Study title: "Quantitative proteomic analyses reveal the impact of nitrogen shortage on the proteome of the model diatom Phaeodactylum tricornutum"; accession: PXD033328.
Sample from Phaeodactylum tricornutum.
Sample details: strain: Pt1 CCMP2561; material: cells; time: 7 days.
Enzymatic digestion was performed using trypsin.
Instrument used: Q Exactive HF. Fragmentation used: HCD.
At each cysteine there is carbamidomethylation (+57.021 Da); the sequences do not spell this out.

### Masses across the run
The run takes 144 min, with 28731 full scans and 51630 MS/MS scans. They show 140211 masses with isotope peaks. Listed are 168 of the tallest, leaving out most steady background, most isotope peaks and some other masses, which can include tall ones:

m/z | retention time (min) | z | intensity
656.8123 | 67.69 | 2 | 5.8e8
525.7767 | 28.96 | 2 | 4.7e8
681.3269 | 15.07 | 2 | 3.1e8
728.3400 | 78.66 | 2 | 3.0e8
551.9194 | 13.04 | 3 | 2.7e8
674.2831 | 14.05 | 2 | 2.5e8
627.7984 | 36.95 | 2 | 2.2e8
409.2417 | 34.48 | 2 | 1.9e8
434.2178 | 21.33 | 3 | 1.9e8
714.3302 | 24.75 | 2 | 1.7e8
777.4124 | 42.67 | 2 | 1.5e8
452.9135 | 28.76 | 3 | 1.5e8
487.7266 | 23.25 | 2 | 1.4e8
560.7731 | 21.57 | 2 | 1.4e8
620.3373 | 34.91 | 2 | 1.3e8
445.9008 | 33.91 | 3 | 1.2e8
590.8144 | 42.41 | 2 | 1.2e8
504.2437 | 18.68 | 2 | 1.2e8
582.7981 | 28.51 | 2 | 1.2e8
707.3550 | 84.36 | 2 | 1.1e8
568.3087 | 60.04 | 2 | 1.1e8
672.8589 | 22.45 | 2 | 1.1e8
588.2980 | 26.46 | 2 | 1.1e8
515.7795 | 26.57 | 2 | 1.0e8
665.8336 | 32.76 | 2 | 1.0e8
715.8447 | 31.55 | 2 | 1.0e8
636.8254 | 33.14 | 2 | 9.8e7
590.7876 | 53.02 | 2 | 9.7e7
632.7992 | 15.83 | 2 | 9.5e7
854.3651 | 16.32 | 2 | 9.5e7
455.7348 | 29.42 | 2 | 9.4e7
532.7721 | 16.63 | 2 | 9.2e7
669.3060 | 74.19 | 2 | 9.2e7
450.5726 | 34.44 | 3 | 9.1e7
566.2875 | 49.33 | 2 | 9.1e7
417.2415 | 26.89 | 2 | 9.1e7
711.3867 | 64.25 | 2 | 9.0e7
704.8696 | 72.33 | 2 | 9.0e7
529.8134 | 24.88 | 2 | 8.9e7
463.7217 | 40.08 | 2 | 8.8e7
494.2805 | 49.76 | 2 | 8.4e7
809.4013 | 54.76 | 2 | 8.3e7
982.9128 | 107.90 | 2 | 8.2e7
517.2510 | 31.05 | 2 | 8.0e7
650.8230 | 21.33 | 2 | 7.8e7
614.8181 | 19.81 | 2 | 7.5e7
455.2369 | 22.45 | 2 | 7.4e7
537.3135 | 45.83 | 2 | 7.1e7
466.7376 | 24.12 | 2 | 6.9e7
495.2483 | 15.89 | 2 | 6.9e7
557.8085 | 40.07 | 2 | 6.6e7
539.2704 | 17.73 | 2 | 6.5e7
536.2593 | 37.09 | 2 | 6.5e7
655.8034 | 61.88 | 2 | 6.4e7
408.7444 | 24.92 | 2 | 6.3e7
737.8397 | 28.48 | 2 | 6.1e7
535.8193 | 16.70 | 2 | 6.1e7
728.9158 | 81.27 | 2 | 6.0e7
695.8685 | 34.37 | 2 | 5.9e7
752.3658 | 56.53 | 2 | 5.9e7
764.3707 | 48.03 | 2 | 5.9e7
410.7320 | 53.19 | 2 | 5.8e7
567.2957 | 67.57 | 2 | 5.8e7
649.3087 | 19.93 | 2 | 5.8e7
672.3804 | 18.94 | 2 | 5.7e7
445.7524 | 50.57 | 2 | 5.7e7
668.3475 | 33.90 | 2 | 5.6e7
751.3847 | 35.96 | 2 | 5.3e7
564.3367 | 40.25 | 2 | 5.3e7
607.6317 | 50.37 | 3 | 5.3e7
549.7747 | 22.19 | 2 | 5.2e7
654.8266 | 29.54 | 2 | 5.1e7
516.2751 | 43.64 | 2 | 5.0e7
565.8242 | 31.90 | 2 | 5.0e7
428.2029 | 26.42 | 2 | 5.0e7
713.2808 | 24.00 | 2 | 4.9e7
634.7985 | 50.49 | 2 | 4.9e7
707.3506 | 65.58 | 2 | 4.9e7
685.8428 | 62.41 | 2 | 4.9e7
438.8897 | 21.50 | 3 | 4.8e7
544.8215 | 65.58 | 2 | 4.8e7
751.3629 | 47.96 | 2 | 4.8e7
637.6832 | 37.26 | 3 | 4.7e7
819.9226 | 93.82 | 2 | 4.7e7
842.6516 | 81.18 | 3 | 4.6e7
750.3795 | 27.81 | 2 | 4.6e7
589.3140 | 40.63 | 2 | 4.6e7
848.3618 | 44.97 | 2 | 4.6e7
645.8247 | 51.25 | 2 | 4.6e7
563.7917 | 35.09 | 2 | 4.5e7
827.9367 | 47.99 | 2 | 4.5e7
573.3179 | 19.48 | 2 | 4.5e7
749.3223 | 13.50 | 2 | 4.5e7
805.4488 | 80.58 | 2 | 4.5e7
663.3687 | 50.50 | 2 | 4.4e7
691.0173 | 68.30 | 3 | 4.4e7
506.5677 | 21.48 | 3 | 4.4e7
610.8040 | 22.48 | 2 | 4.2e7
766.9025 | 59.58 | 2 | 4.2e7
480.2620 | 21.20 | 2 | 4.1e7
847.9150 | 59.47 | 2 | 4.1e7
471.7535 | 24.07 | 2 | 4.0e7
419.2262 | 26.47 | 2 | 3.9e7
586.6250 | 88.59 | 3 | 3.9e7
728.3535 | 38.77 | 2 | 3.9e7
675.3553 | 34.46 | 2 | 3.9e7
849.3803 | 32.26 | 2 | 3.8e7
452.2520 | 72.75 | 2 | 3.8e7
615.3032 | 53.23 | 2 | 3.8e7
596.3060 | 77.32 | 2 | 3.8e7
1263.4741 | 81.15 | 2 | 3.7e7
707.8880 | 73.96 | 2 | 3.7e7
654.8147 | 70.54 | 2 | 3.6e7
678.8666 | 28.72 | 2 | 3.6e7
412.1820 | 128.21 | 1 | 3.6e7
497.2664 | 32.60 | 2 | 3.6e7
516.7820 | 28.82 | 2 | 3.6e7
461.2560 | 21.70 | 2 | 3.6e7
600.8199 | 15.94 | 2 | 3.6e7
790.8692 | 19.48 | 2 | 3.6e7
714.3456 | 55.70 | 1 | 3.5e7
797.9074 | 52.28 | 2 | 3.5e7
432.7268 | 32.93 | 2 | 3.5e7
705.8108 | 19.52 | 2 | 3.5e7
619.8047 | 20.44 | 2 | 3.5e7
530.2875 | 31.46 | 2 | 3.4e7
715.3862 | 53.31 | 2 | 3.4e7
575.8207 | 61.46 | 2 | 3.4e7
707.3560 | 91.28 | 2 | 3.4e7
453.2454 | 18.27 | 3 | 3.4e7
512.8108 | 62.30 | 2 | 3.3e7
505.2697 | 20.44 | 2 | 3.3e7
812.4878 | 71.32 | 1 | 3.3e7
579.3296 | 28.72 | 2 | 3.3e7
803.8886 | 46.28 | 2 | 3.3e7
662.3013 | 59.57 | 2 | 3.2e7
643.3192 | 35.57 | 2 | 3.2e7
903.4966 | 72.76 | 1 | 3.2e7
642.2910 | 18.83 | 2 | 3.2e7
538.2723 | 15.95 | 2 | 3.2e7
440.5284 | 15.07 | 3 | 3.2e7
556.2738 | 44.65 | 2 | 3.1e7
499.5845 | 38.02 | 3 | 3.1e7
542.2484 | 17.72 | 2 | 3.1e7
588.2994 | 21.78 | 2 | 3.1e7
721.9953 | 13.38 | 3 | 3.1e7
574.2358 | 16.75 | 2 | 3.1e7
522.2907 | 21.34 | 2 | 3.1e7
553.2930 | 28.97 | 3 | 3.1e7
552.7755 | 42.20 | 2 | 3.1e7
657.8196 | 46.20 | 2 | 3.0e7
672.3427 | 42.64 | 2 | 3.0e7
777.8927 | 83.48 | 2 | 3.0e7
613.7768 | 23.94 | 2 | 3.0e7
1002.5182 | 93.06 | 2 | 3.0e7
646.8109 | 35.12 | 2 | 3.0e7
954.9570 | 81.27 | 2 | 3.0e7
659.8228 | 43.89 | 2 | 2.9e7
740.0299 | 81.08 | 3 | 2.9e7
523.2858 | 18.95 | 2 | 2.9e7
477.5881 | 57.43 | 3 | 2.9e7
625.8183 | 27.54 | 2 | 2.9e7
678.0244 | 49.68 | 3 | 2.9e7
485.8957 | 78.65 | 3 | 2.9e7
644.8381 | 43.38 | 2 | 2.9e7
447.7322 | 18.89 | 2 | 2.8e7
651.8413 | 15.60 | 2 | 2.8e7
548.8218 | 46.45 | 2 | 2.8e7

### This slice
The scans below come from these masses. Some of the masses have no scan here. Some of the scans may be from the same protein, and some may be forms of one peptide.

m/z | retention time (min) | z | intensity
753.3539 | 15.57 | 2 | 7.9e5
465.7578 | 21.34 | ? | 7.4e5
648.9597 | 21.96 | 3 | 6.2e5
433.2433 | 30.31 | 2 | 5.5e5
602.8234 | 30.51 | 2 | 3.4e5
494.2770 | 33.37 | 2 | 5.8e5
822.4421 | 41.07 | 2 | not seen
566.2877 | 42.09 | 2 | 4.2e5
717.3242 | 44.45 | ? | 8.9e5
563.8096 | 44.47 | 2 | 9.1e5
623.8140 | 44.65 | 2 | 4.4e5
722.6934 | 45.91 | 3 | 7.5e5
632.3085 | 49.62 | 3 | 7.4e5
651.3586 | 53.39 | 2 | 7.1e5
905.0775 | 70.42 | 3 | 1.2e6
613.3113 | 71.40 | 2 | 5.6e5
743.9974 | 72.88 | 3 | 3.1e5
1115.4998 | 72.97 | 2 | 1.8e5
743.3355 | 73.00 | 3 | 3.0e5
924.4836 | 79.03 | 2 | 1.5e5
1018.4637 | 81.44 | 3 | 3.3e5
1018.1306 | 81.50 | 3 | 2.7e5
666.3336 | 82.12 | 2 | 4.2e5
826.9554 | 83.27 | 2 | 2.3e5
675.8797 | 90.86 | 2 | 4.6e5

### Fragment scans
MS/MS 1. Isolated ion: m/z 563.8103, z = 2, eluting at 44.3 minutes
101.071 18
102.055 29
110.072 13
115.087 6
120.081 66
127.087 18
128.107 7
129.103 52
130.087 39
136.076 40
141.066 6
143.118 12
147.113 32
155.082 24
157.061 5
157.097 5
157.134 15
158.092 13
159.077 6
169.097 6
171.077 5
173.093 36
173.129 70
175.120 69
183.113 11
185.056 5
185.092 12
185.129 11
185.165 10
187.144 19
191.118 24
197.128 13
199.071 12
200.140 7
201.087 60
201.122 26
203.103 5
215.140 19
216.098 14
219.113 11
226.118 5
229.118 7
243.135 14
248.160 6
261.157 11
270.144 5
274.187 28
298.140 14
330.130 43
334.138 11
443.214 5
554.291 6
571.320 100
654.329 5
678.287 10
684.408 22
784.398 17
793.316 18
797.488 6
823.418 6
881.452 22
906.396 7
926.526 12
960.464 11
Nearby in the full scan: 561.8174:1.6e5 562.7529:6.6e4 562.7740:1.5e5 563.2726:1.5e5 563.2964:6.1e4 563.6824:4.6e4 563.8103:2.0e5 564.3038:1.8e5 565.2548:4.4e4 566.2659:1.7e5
Peaks accounted for:
- 175.120: y1
- 274.187: y2
- 571.320: y5
- 684.408: y6
- 797.488: y7
- 926.526: y8
- 201.087: b2
- 330.130: b3
- 443.214: b4
- 158.092: y1-NH3
- 554.291: y5-NH3
- 173.093: a2
- 298.140: int PAE
- 102.055: imm. E
Match: AEELIPAEVR, 99%
Protein: Metacaspase (PHATRDRAFT_54872, B7G6D0)

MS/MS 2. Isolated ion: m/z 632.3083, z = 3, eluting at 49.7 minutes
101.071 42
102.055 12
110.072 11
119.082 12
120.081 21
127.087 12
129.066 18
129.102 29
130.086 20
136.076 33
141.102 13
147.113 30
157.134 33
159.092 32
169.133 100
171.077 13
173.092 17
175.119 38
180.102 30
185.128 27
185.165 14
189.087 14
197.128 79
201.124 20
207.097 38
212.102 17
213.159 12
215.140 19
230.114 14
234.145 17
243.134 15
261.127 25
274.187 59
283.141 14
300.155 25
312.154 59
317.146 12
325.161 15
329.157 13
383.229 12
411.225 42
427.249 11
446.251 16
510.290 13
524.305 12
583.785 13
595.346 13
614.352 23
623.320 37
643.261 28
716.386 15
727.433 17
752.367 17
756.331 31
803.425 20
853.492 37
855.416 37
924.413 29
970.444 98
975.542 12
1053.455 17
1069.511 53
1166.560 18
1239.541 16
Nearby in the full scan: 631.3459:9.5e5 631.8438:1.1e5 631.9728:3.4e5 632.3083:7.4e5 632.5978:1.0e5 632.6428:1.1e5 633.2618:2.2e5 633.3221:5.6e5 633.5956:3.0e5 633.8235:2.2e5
Peaks accounted for:
- 175.119: y1
- 274.187: y2
- 623.320: y5
- 752.367: y6
- 924.413: y8
- 1053.455: y9
- 1239.541: y10
- 129.066: b2
- 101.071: a2
- 102.055: imm. E
- 110.072: imm. H
- 159.092: imm. W
Match: GAQTAILWEGDEPHDVR selected as M+1, 95%
Protein: Acetyl-coenzyme A synthetase (PHATRDRAFT_bd645, B7S3P0)

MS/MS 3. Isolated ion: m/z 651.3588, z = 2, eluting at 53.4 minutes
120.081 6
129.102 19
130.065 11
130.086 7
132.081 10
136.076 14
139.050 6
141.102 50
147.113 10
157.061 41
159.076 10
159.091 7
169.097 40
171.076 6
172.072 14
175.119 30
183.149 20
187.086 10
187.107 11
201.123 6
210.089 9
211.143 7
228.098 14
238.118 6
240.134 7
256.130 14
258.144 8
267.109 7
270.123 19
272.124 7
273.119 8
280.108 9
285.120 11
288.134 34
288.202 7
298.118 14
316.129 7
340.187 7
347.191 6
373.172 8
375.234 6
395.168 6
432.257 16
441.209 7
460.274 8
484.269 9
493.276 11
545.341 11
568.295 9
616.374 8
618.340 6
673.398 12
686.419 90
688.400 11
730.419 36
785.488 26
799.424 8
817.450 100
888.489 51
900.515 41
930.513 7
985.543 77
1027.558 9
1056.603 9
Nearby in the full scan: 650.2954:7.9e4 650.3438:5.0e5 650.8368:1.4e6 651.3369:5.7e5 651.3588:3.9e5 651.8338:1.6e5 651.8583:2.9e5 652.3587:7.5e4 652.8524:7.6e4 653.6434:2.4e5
Peaks accounted for:
- 175.119: y1
- 288.202: y2
- 375.234: y3
- 686.419: y6
- 785.488: y7
- 900.515: y8
- 1056.603: y10
- 228.098: b3-H2O
- 285.120: b4-H2O
- 240.134: int TGV-H2O
- 258.144: int TGV
- 272.124: int GVD
- 373.172: int TGVD
Match: GSTGVDVPITSLR, 99%
Protein: Coatomer subunit alpha (PHATRDRAFT_21929, B7G4Z7)
Apparently also in the isolation window: EWPASGGAIGSIR/2 at m/z 650.84, with b2 316.129, y4 432.257, y5 545.341, y6 616.374, y7 673.398, y8 730.419, y9 817.450, y10 888.489, y11 985.543

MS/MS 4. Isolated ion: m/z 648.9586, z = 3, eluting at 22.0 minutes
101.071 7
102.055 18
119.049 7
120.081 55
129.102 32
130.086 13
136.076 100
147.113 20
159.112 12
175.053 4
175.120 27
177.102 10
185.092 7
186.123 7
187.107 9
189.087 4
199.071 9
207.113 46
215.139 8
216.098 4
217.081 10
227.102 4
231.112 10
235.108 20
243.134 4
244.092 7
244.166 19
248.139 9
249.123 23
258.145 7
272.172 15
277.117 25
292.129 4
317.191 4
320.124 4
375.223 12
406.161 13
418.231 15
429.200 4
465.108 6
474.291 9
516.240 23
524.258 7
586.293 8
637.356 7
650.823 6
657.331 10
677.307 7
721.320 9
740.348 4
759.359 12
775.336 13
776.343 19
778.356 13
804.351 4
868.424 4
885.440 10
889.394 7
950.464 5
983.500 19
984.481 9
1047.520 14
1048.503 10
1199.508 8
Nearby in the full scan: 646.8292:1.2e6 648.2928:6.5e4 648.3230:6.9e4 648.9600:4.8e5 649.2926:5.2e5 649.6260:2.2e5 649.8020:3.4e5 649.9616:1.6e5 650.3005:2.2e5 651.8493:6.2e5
Peaks accounted for:
- 147.113: y1
- 244.166: y2
- 950.464: y9
- 1047.520: y10
- 524.258: y10^2
- 235.108: b2
- 292.129: b3
- 129.102: y1-H2O
- 130.086: y1-NH3
- 207.113: a2
- 320.124: int GFD
- 102.055: imm. E
- 120.081: imm. F
- 136.076: imm. Y
Match: YAGFDTNEPTSADM(+15.99)GKPK, 90%
Protein: phosphoserine phosphatase (PTTT1_LOCUS46001, A0A8J9TCF7)

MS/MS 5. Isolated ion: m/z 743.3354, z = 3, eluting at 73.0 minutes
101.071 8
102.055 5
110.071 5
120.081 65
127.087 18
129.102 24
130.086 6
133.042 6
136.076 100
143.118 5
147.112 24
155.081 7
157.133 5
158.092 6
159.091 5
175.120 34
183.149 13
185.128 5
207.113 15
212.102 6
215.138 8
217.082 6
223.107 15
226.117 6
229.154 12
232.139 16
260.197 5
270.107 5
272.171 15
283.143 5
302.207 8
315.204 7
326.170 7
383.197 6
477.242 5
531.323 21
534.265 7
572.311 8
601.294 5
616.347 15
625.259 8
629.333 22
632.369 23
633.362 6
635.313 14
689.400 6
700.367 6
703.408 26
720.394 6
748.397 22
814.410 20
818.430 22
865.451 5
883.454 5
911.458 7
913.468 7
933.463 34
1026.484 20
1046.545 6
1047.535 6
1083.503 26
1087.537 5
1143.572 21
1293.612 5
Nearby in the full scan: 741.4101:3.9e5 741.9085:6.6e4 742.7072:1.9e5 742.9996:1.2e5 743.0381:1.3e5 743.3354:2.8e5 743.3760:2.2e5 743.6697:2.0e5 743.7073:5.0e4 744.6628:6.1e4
Peaks accounted for:
- 175.120: y1
- 272.171: y2
- 572.311: y5
- 629.333: y6
- 700.367: y7
- 814.410: y8
- 913.468: y9
- 625.259: b5
- 158.092: y1-NH3
- 383.197: y3-NH3
- 207.113: a2
- 101.071: imm. Q
- 102.055: imm. E
- 120.081: imm. F
- 133.042: imm. C(cam)
Match: SFENFIDACCAVNAGTAQPR, 90%
Protein: Gfo/Idh/MocA-like oxidoreductase N-terminal domain-containing protein (PHATR_46694, B5Y3H3)

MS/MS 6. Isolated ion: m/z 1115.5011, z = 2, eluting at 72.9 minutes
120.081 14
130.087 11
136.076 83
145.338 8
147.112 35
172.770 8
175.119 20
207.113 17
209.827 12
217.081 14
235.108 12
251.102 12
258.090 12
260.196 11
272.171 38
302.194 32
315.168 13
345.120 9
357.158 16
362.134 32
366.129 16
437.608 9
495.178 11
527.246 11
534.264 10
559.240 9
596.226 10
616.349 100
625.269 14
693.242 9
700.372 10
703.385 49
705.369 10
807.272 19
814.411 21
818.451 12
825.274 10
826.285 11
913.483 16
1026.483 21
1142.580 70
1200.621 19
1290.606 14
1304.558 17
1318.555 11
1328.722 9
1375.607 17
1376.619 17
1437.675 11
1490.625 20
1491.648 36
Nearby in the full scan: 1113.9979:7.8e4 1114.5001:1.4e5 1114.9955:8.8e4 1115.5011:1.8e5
Peaks accounted for:
- 175.119: y1
- 272.171: y2
- 700.372: y7
- 814.411: y8
- 913.483: y9
- 1304.558: y12
- 1375.607: y13
- 1490.625: y14
- 235.108: b2
- 625.269: b5
- 207.113: a2
- 120.081: imm. F
- 1376.619: y13 isotope
Match: SFENFIDACCAVNAGTAQPR selected as M+2, 99%
Protein: Gfo/Idh/MocA-like oxidoreductase N-terminal domain-containing protein (PHATR_46694, B5Y3H3)

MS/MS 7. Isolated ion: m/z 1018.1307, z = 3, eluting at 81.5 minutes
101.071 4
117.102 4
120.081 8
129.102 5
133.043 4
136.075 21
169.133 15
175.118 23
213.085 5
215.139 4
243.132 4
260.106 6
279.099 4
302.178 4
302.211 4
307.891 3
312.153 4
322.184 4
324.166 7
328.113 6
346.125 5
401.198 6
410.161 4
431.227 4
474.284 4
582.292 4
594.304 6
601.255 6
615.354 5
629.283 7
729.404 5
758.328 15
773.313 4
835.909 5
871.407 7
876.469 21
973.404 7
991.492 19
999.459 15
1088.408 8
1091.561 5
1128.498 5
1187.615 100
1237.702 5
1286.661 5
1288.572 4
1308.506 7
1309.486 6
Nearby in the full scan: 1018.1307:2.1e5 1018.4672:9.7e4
Peaks accounted for:
- 175.118: y1
- 615.354: y6
- 729.404: y7
- 876.469: y8
- 991.492: y9
- 1187.615: y11
- 594.304: y11^2
- 1286.661: y12
- 601.255: b5
- 773.313: b7
- 973.404: b9
- 1088.408: b10
- 1308.506: b12
- 120.081: b2-NH3^2
- 215.139: int TL
- 279.099: int YD
- 312.153: int PVD
- 328.113: int DET-H2O
- 346.125: int DET
- 101.071: imm. Q
- 136.075: imm. Y
Match: VRDDDGDEADGYDETLVPVDFNAAGQIR, 90%
Protein: Metacaspase (PHATRDRAFT_54872, B7G6D0)

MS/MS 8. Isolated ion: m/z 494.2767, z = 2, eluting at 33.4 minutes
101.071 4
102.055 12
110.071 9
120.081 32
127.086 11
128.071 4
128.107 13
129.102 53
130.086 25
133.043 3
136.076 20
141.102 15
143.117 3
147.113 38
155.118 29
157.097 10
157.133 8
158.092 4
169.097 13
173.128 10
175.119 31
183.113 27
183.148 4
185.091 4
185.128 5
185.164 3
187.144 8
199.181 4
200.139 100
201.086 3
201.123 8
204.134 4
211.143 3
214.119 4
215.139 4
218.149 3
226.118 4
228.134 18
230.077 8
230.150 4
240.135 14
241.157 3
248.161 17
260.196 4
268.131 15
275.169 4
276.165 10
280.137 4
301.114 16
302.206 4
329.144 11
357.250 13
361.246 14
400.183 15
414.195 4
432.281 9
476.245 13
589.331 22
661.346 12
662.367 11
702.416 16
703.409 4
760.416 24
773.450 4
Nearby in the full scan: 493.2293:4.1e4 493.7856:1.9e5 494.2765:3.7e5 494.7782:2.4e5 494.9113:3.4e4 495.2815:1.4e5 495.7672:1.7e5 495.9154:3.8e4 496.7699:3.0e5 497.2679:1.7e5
Peaks accounted for:
- 147.113: y1
- 248.161: y2
- 361.246: y3
- 432.281: y4
- 661.346: y6
- 760.416: y7
- 228.134: b2
- 129.102: y1-H2O
- 130.086: y1-NH3
- 230.150: y2-H2O
- 200.139: a2
- 301.114: int NDA
- 329.144: int VND
- 400.183: int VNDA
- 414.195: int NDAL
Match: NIVNDALTK, 99%
Protein: Acetyl-coenzyme A synthetase (PHATRDRAFT_bd645, B7S3P0)

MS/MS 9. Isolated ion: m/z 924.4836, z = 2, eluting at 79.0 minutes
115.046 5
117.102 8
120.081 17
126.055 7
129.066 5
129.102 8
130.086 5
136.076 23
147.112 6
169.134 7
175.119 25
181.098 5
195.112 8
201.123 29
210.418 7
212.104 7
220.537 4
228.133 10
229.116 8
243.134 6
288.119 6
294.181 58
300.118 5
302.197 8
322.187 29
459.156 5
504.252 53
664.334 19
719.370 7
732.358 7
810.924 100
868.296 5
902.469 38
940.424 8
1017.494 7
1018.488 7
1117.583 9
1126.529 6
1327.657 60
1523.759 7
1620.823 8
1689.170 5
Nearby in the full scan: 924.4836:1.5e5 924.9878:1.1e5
Peaks accounted for:
- 175.119: y1
- 504.252: y6
- 732.358: y8
- 902.469: y10
- 1017.494: y11
- 1327.657: y14
- 664.334: y14^2
- 1523.759: y16
- 1620.823: y17
- 810.924: y17^2
- 228.133: b2
- 129.066: int GA
- 195.112: int PP
- 201.123: int LD-CO
- 212.104: int PN
- 229.116: int LD
- 294.181: int PPV
Match: VQPPVPNVDGLLDGGASGR, 90%
Protein: Coatomer subunit alpha (PHATRDRAFT_21929, B7G4Z7)

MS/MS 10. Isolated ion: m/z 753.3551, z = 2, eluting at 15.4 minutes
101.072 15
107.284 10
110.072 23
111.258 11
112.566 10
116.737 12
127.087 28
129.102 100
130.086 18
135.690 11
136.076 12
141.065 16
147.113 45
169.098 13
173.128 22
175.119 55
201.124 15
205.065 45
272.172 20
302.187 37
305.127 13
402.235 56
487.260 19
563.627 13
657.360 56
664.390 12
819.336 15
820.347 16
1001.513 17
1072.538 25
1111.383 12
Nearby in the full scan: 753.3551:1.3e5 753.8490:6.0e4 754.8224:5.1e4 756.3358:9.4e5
Peaks accounted for:
- 175.119: y1
- 272.172: y2
- 487.260: y5
- 657.360: y7
- 1001.513: y10
- 1072.538: y11
- 205.065: b2
- 141.065: b2-CH4SO
- 101.072: imm. Q
Match: M(+15.99)GTQAQTDGIGSAPR, 99%
Protein: Coatomer subunit alpha (PHATRDRAFT_21929, B7G4Z7)

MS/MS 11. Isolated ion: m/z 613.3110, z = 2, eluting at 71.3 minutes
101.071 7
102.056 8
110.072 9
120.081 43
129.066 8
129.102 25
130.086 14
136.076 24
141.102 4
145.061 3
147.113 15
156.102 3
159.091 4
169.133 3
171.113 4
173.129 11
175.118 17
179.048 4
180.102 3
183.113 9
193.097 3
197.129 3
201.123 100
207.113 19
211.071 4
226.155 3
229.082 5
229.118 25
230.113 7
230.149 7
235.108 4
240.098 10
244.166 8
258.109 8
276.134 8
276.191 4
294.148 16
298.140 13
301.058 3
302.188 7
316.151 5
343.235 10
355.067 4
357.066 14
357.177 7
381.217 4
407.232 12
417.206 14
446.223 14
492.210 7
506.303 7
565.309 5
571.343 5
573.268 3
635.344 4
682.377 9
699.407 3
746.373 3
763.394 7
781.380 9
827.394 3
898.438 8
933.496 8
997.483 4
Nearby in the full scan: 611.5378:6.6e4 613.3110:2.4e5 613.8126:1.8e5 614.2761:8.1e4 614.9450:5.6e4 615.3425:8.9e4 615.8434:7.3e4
Peaks accounted for:
- 147.113: y1
- 294.148: y2
- 407.232: y3
- 506.303: y4
- 635.344: y5
- 763.394: y6
- 229.118: b2
- 316.151: b3
- 129.102: y1-H2O
- 130.086: y1-NH3
- 230.149: y2-CH4SO
- 343.235: y3-CH4SO
- 571.343: y5-CH4SO
- 699.407: y6-CH4SO
- 746.373: y6-NH3
- 298.140: b3-H2O
- 573.268: b5-H2O
- 201.123: a2
- 207.113: int SF-CO
- 230.113: int QE-CO
- 235.108: int SF
- 240.098: int QE-H2O
- 258.109: int QE
- 276.134: int FQ
- 357.177: int QEV
- 492.210: int SFQE
- 101.071: imm. Q
- 102.056: imm. E
- 120.081: imm. F
Match: DLSFQEVLM(+15.99)K, 99%
Protein: Metacaspase (PHATRDRAFT_54872, B7G6D0)

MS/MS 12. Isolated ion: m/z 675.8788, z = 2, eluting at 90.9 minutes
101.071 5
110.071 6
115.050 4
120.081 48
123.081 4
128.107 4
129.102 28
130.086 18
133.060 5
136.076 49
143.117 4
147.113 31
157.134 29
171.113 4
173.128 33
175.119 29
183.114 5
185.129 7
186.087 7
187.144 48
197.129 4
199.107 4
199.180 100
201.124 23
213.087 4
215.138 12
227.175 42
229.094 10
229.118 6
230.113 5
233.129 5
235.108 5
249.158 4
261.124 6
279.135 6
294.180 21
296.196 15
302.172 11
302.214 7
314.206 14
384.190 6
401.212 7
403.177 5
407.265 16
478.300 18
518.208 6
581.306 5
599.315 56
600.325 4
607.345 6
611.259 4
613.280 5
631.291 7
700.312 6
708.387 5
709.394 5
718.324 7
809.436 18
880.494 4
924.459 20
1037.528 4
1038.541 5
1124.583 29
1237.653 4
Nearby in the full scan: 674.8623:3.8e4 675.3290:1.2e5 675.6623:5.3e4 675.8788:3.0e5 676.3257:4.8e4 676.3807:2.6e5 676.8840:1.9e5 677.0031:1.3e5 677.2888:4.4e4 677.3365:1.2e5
Peaks accounted for:
- 147.113: y1
- 294.180: y2
- 407.265: y3
- 478.300: y4
- 607.345: y5
- 708.387: y6
- 809.436: y7
- 924.459: y8
- 1124.583: y10
- 1237.653: y11
- 227.175: b2
- 314.206: b3
- 129.102: y1-H2O
- 130.086: y1-NH3
- 296.196: b3-H2O
- 199.180: a2
- 157.134: int AL-CO
- 173.128: int LS-CO
- 183.114: int LS-H2O
- 185.129: int AL
- 201.124: int LS
- 229.118: int LD
- 403.177: int TTEA
- 120.081: imm. F
Match: ILSLDTTEALFK, 99%
Protein: Coatomer subunit alpha (PHATRDRAFT_21929, B7G4Z7)

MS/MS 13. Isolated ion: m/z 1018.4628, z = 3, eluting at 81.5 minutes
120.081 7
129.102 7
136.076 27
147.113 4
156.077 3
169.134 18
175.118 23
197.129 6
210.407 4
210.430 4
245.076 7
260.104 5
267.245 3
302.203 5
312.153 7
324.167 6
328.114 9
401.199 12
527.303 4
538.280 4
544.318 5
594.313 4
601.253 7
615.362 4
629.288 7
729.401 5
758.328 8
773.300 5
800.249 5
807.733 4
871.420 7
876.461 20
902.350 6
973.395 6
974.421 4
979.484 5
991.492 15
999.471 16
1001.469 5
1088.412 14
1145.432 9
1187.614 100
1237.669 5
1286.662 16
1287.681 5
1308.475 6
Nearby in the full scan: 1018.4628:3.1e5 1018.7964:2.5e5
Peaks accounted for:
- 175.118: y1
- 544.318: y5
- 615.362: y6
- 729.401: y7
- 876.461: y8
- 991.492: y9
- 1187.614: y11
- 594.313: y11^2
- 1286.662: y12
- 601.253: b5
- 773.300: b7
- 902.350: b8
- 973.395: b9
- 1088.412: b10
- 1145.432: b11
- 1308.475: b12
- 527.303: y5-NH3
- 120.081: b2-NH3^2
- 169.134: int VP-CO
- 197.129: int VP
- 245.076: int DE
- 312.153: int PVD
- 136.076: imm. Y
Match: VRDDDGDEADGYDETLVPVDFNAAGQIR selected as M+1, 99%
Protein: Metacaspase (PHATRDRAFT_54872, B7G6D0)

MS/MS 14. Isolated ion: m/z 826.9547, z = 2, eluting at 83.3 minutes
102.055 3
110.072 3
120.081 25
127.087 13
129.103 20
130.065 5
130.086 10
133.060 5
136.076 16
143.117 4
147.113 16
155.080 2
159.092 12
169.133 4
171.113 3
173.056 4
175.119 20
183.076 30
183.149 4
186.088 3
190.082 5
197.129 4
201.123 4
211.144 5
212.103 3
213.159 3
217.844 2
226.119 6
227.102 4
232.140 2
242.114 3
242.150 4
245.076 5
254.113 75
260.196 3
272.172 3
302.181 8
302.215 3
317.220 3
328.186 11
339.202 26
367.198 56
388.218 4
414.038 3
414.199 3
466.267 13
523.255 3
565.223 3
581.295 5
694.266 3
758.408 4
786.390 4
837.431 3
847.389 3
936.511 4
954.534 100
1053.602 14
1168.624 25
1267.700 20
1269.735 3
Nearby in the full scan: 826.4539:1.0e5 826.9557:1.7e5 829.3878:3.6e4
Peaks accounted for:
- 175.119: y1
- 272.172: y2
- 954.534: y9
- 1053.602: y10
- 1267.700: b12
- 197.129: b2-CH4SO
- 328.186: int DVL
- 102.055: imm. E
Match: IM(+15.99)IEPVADVLGINPR, 90%
Protein: phosphoserine phosphatase (PTTT1_LOCUS46001, A0A8J9TCF7)

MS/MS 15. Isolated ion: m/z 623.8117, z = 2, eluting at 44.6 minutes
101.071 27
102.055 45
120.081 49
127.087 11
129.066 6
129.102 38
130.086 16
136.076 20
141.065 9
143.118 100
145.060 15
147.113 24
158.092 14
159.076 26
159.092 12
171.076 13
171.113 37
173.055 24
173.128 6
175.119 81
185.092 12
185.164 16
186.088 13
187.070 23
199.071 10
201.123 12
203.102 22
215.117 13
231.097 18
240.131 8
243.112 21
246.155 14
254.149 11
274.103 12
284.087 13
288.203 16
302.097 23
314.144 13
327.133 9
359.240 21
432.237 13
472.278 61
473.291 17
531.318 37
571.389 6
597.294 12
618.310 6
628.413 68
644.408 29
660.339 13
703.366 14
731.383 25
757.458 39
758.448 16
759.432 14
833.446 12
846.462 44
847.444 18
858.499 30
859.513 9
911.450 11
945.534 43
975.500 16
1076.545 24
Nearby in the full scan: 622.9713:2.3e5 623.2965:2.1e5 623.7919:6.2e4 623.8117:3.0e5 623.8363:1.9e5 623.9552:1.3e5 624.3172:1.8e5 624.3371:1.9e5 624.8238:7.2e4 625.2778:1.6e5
Peaks accounted for:
- 175.119: y1
- 288.203: y2
- 359.240: y3
- 571.389: y5
- 628.413: y6
- 757.458: y7
- 858.499: y8
- 945.534: y9
- 173.055: b2
- 302.097: b3
- 158.092: y1-NH3
- 284.087: b3-H2O
- 145.060: a2
- 274.103: a3
- 102.055: imm. E
Match: DGESTEGVLAIR, 90%
Protein: Acetyl-coenzyme A synthetase (PHATRDRAFT_bd645, B7S3P0)

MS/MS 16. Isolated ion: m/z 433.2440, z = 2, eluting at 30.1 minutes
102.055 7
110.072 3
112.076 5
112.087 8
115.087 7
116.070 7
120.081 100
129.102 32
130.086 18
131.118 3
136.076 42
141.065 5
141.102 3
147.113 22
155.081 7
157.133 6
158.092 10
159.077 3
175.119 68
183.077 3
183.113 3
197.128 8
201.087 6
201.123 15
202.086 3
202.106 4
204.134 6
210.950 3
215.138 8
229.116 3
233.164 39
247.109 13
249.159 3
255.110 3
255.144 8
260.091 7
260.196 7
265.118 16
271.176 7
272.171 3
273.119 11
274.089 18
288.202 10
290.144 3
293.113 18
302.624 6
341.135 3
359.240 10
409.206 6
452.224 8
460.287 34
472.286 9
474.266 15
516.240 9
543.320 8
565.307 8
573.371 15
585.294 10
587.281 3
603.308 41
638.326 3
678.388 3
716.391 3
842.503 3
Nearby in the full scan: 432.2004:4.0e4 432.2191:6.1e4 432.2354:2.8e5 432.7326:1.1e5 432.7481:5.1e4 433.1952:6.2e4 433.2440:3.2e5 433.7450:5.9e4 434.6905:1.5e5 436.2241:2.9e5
Peaks accounted for:
- 175.119: y1
- 288.202: y2
- 359.240: y3
- 460.287: y4
- 573.371: y5
- 293.113: b2
- 158.092: y1-NH3
- 271.176: y2-NH3
- 102.055: a1
- 265.118: a2
- 112.087: imm. R-NH3
- 136.076: imm. Y
Match: EYITAIR, 99%
Protein: Coatomer subunit alpha (PHATRDRAFT_21929, B7G4Z7)

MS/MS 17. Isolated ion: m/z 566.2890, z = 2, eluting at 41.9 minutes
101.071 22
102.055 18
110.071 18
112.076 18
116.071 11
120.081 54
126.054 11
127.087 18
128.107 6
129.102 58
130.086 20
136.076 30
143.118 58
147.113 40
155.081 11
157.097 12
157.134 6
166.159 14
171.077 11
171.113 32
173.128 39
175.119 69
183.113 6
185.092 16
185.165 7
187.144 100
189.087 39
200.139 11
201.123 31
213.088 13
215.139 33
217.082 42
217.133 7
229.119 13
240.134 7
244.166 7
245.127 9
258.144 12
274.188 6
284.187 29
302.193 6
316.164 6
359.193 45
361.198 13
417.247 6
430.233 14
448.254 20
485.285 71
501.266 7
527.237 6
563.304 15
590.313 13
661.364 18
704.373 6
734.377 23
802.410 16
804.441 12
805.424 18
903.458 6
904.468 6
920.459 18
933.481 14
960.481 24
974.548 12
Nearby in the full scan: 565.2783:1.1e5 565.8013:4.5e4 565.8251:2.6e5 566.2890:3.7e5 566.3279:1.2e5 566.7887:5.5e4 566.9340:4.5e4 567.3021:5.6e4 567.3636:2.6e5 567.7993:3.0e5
Peaks accounted for:
- 147.113: y1
- 359.193: y3
- 430.233: y4
- 501.266: y5
- 802.410: y8
- 217.082: b2
- 129.102: y1-H2O
- 130.086: y1-NH3
- 189.087: a2
- 240.134: int AAP
- 316.164: int PFA
- 102.055: imm. E
- 120.081: imm. F
Match: SEIGPFAAPDK, 99%
Protein: Acetyl-coenzyme A synthetase (PHATRDRAFT_bd645, B7S3P0)

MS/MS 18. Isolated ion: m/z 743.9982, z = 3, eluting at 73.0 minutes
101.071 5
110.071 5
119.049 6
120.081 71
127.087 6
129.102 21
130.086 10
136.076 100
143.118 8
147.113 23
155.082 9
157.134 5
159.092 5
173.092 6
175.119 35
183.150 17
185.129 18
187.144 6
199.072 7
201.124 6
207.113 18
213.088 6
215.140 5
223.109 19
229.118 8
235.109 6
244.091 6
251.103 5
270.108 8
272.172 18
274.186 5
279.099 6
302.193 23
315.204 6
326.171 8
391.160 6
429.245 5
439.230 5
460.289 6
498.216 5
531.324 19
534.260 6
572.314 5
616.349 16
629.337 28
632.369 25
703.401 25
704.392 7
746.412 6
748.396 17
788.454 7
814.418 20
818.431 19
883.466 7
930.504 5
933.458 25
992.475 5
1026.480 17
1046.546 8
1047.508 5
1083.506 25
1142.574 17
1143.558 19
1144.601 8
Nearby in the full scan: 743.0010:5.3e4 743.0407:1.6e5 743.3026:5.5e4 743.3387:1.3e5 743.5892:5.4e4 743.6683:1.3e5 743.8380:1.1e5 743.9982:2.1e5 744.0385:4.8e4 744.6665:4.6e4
Peaks accounted for:
- 175.119: y1
- 272.172: y2
- 572.314: y5
- 629.337: y6
- 814.418: y8
- 235.109: b2
- 207.113: a2
- 101.071: imm. Q
- 120.081: imm. F
Match: SFEN(+0.98)FIDACCAVNAGTAQPR selected as M+1, 45%; alternatively SFENFIDACCAVNAGTAQPR selected as M+2, 35%; alternatively another sequence or form, 20%
The 1 Da shift has two readings: isotope or deamidation.
Protein: Gfo/Idh/MocA-like oxidoreductase N-terminal domain-containing protein (PHATR_46694, B5Y3H3), if the peptide is right

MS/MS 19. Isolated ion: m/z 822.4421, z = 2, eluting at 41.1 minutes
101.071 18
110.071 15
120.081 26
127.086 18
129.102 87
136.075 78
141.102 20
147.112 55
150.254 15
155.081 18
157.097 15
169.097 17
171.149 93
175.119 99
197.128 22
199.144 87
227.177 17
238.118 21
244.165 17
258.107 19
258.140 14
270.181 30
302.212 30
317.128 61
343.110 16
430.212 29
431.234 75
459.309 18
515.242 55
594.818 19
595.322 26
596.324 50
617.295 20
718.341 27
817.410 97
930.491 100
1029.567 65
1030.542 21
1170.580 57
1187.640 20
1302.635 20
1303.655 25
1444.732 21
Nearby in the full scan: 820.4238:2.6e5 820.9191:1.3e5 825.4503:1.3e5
Peaks accounted for:
- 175.119: y1
- 431.234: y4
- 617.295: y6
- 718.341: y7
- 817.410: y8
- 930.491: y9
- 1029.567: y10
- 1187.640: y12
- 1444.732: y15
- 199.144: b2
- 270.181: b3
- 171.149: a2
- 258.107: int AAD
- 101.071: imm. Q
Match: VVAADSAVIVTADQGAR selected as M+1, 99%
Protein: Acetyl-coenzyme A synthetase (PHATRDRAFT_bd645, B7S3P0)

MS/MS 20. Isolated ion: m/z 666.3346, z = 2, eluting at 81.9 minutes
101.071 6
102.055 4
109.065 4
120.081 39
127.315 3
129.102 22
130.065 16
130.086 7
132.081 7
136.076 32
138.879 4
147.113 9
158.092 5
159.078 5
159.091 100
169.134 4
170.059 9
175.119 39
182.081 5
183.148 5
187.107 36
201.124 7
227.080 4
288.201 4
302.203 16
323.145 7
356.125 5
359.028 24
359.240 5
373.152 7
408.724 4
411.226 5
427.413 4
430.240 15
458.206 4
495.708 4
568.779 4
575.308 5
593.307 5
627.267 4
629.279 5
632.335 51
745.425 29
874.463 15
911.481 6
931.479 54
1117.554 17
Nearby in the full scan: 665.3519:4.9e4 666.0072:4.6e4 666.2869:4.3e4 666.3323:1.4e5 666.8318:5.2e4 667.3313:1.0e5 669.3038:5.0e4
Peaks accounted for:
- 175.119: y1
- 288.201: y2
- 359.240: y3
- 575.308: y5
- 632.335: y6
- 745.425: y7
- 874.463: y8
- 931.479: y9
- 1117.554: y10
- 458.206: b4
- 158.092: y1-NH3
- 187.107: a2
- 373.152: int WGE
- 102.055: imm. E
- 159.091: imm. W
Match: DVWGELGSEALR, 99%
Protein: Coatomer subunit alpha (PHATRDRAFT_21929, B7G4Z7)

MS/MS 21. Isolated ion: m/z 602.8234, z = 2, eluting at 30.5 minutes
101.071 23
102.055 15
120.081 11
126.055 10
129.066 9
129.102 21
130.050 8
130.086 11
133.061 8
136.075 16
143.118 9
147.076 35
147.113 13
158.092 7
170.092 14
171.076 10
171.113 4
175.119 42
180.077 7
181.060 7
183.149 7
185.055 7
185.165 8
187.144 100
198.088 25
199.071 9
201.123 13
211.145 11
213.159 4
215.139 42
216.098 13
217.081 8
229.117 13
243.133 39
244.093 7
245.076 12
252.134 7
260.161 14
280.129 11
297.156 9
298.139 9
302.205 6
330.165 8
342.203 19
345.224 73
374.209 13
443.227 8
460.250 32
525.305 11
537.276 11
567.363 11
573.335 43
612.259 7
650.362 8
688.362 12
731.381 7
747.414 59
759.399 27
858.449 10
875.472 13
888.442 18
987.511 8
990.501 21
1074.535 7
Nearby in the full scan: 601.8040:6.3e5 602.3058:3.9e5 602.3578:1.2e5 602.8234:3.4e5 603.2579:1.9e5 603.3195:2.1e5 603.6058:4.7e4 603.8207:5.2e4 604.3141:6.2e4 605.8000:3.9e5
Peaks accounted for:
- 175.119: y1
- 537.276: y4
- 650.362: y5
- 747.414: y6
- 875.472: y7
- 990.501: y8
- 215.139: b2
- 330.165: b3
- 158.092: y1-NH3
- 858.449: y7-NH3
- 187.144: a2
- 374.209: int PLY
- 101.071: imm. Q
- 136.075: imm. Y
Match: TLDQPLYAQR, 90%
Protein: Coatomer subunit alpha (PHATRDRAFT_21929, B7G4Z7)

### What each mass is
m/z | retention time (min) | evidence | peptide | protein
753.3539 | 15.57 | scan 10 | M(+15.99)GTQAQTDGIGSAPR | Coatomer subunit alpha (B7G4Z7)
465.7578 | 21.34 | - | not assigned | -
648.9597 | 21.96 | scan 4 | YAGFDTNEPTSADM(+15.99)GKPK | phosphoserine phosphatase (A0A8J9TCF7)
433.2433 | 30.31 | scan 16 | EYITAIR | Coatomer subunit alpha (B7G4Z7)
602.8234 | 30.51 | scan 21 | TLDQPLYAQR | Coatomer subunit alpha (B7G4Z7)
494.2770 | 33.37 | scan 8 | NIVNDALTK | Acetyl-coenzyme A synthetase (B7S3P0)
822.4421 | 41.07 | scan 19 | VVAADSAVIVTADQGAR selected as M+1 | Acetyl-coenzyme A synthetase (B7S3P0)
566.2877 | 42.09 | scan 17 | SEIGPFAAPDK | Acetyl-coenzyme A synthetase (B7S3P0)
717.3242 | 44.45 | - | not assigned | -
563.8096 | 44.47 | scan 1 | AEELIPAEVR | Metacaspase (B7G6D0)
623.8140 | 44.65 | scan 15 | DGESTEGVLAIR | Acetyl-coenzyme A synthetase (B7S3P0)
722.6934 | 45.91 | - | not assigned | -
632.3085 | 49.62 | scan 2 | GAQTAILWEGDEPHDVR selected as M+1 | Acetyl-coenzyme A synthetase (B7S3P0)
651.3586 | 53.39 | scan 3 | GSTGVDVPITSLR | Coatomer subunit alpha (B7G4Z7)
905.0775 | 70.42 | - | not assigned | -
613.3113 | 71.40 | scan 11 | DLSFQEVLM(+15.99)K | Metacaspase (B7G6D0)
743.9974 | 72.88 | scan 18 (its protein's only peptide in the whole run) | SFEN(+0.98)FIDACCAVNAGTAQPR selected as M+1 (only a guess) | Gfo/Idh/MocA-like oxidoreductase N-terminal domain-containing protein (B5Y3H3), if the peptide is right (rests on one peptide)
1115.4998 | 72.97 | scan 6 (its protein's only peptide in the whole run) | SFENFIDACCAVNAGTAQPR selected as M+2 | Gfo/Idh/MocA-like oxidoreductase N-terminal domain-containing protein (B5Y3H3) (rests on one peptide)
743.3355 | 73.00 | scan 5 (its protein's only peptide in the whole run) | SFENFIDACCAVNAGTAQPR | Gfo/Idh/MocA-like oxidoreductase N-terminal domain-containing protein (B5Y3H3) (rests on one peptide)
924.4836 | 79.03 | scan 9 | VQPPVPNVDGLLDGGASGR | Coatomer subunit alpha (B7G4Z7)
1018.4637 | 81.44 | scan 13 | VRDDDGDEADGYDETLVPVDFNAAGQIR selected as M+1 | Metacaspase (B7G6D0)
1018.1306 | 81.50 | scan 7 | VRDDDGDEADGYDETLVPVDFNAAGQIR | Metacaspase (B7G6D0)
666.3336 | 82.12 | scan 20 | DVWGELGSEALR | Coatomer subunit alpha (B7G4Z7)
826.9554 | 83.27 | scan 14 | IM(+15.99)IEPVADVLGINPR | phosphoserine phosphatase (A0A8J9TCF7)
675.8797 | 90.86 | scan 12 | ILSLDTTEALFK | Coatomer subunit alpha (B7G4Z7)

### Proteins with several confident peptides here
- Scans 1, 7, 11 and 13: 3 peptides of Metacaspase (PHATRDRAFT_54872, B7G6D0). These scans cover residues 8-17, 68-77 and 202-229 of its 322 residues.
- Scans 2, 8, 15, 17 and 19: 5 peptides of Acetyl-coenzyme A synthetase (PHATRDRAFT_bd645, B7S3P0). These scans cover residues 154-170, 239-255, 264-272, 536-547 and 665-675 of its 732 residues.
- Scans 3, 9, 10, 12, 16, 20 and 21: 7 peptides of Coatomer subunit alpha (PHATRDRAFT_21929, B7G4Z7). These scans cover residues 359-371, 373-387, 468-486, 593-602, 619-630, 712-723 and 1108-1114 of its 1270 residues.
- Scans 4 and 14: 2 peptides of phosphoserine phosphatase (PTTT1_LOCUS46001, A0A8J9TCF7). These scans cover residues 128-142 and 157-174 of its 242 residues.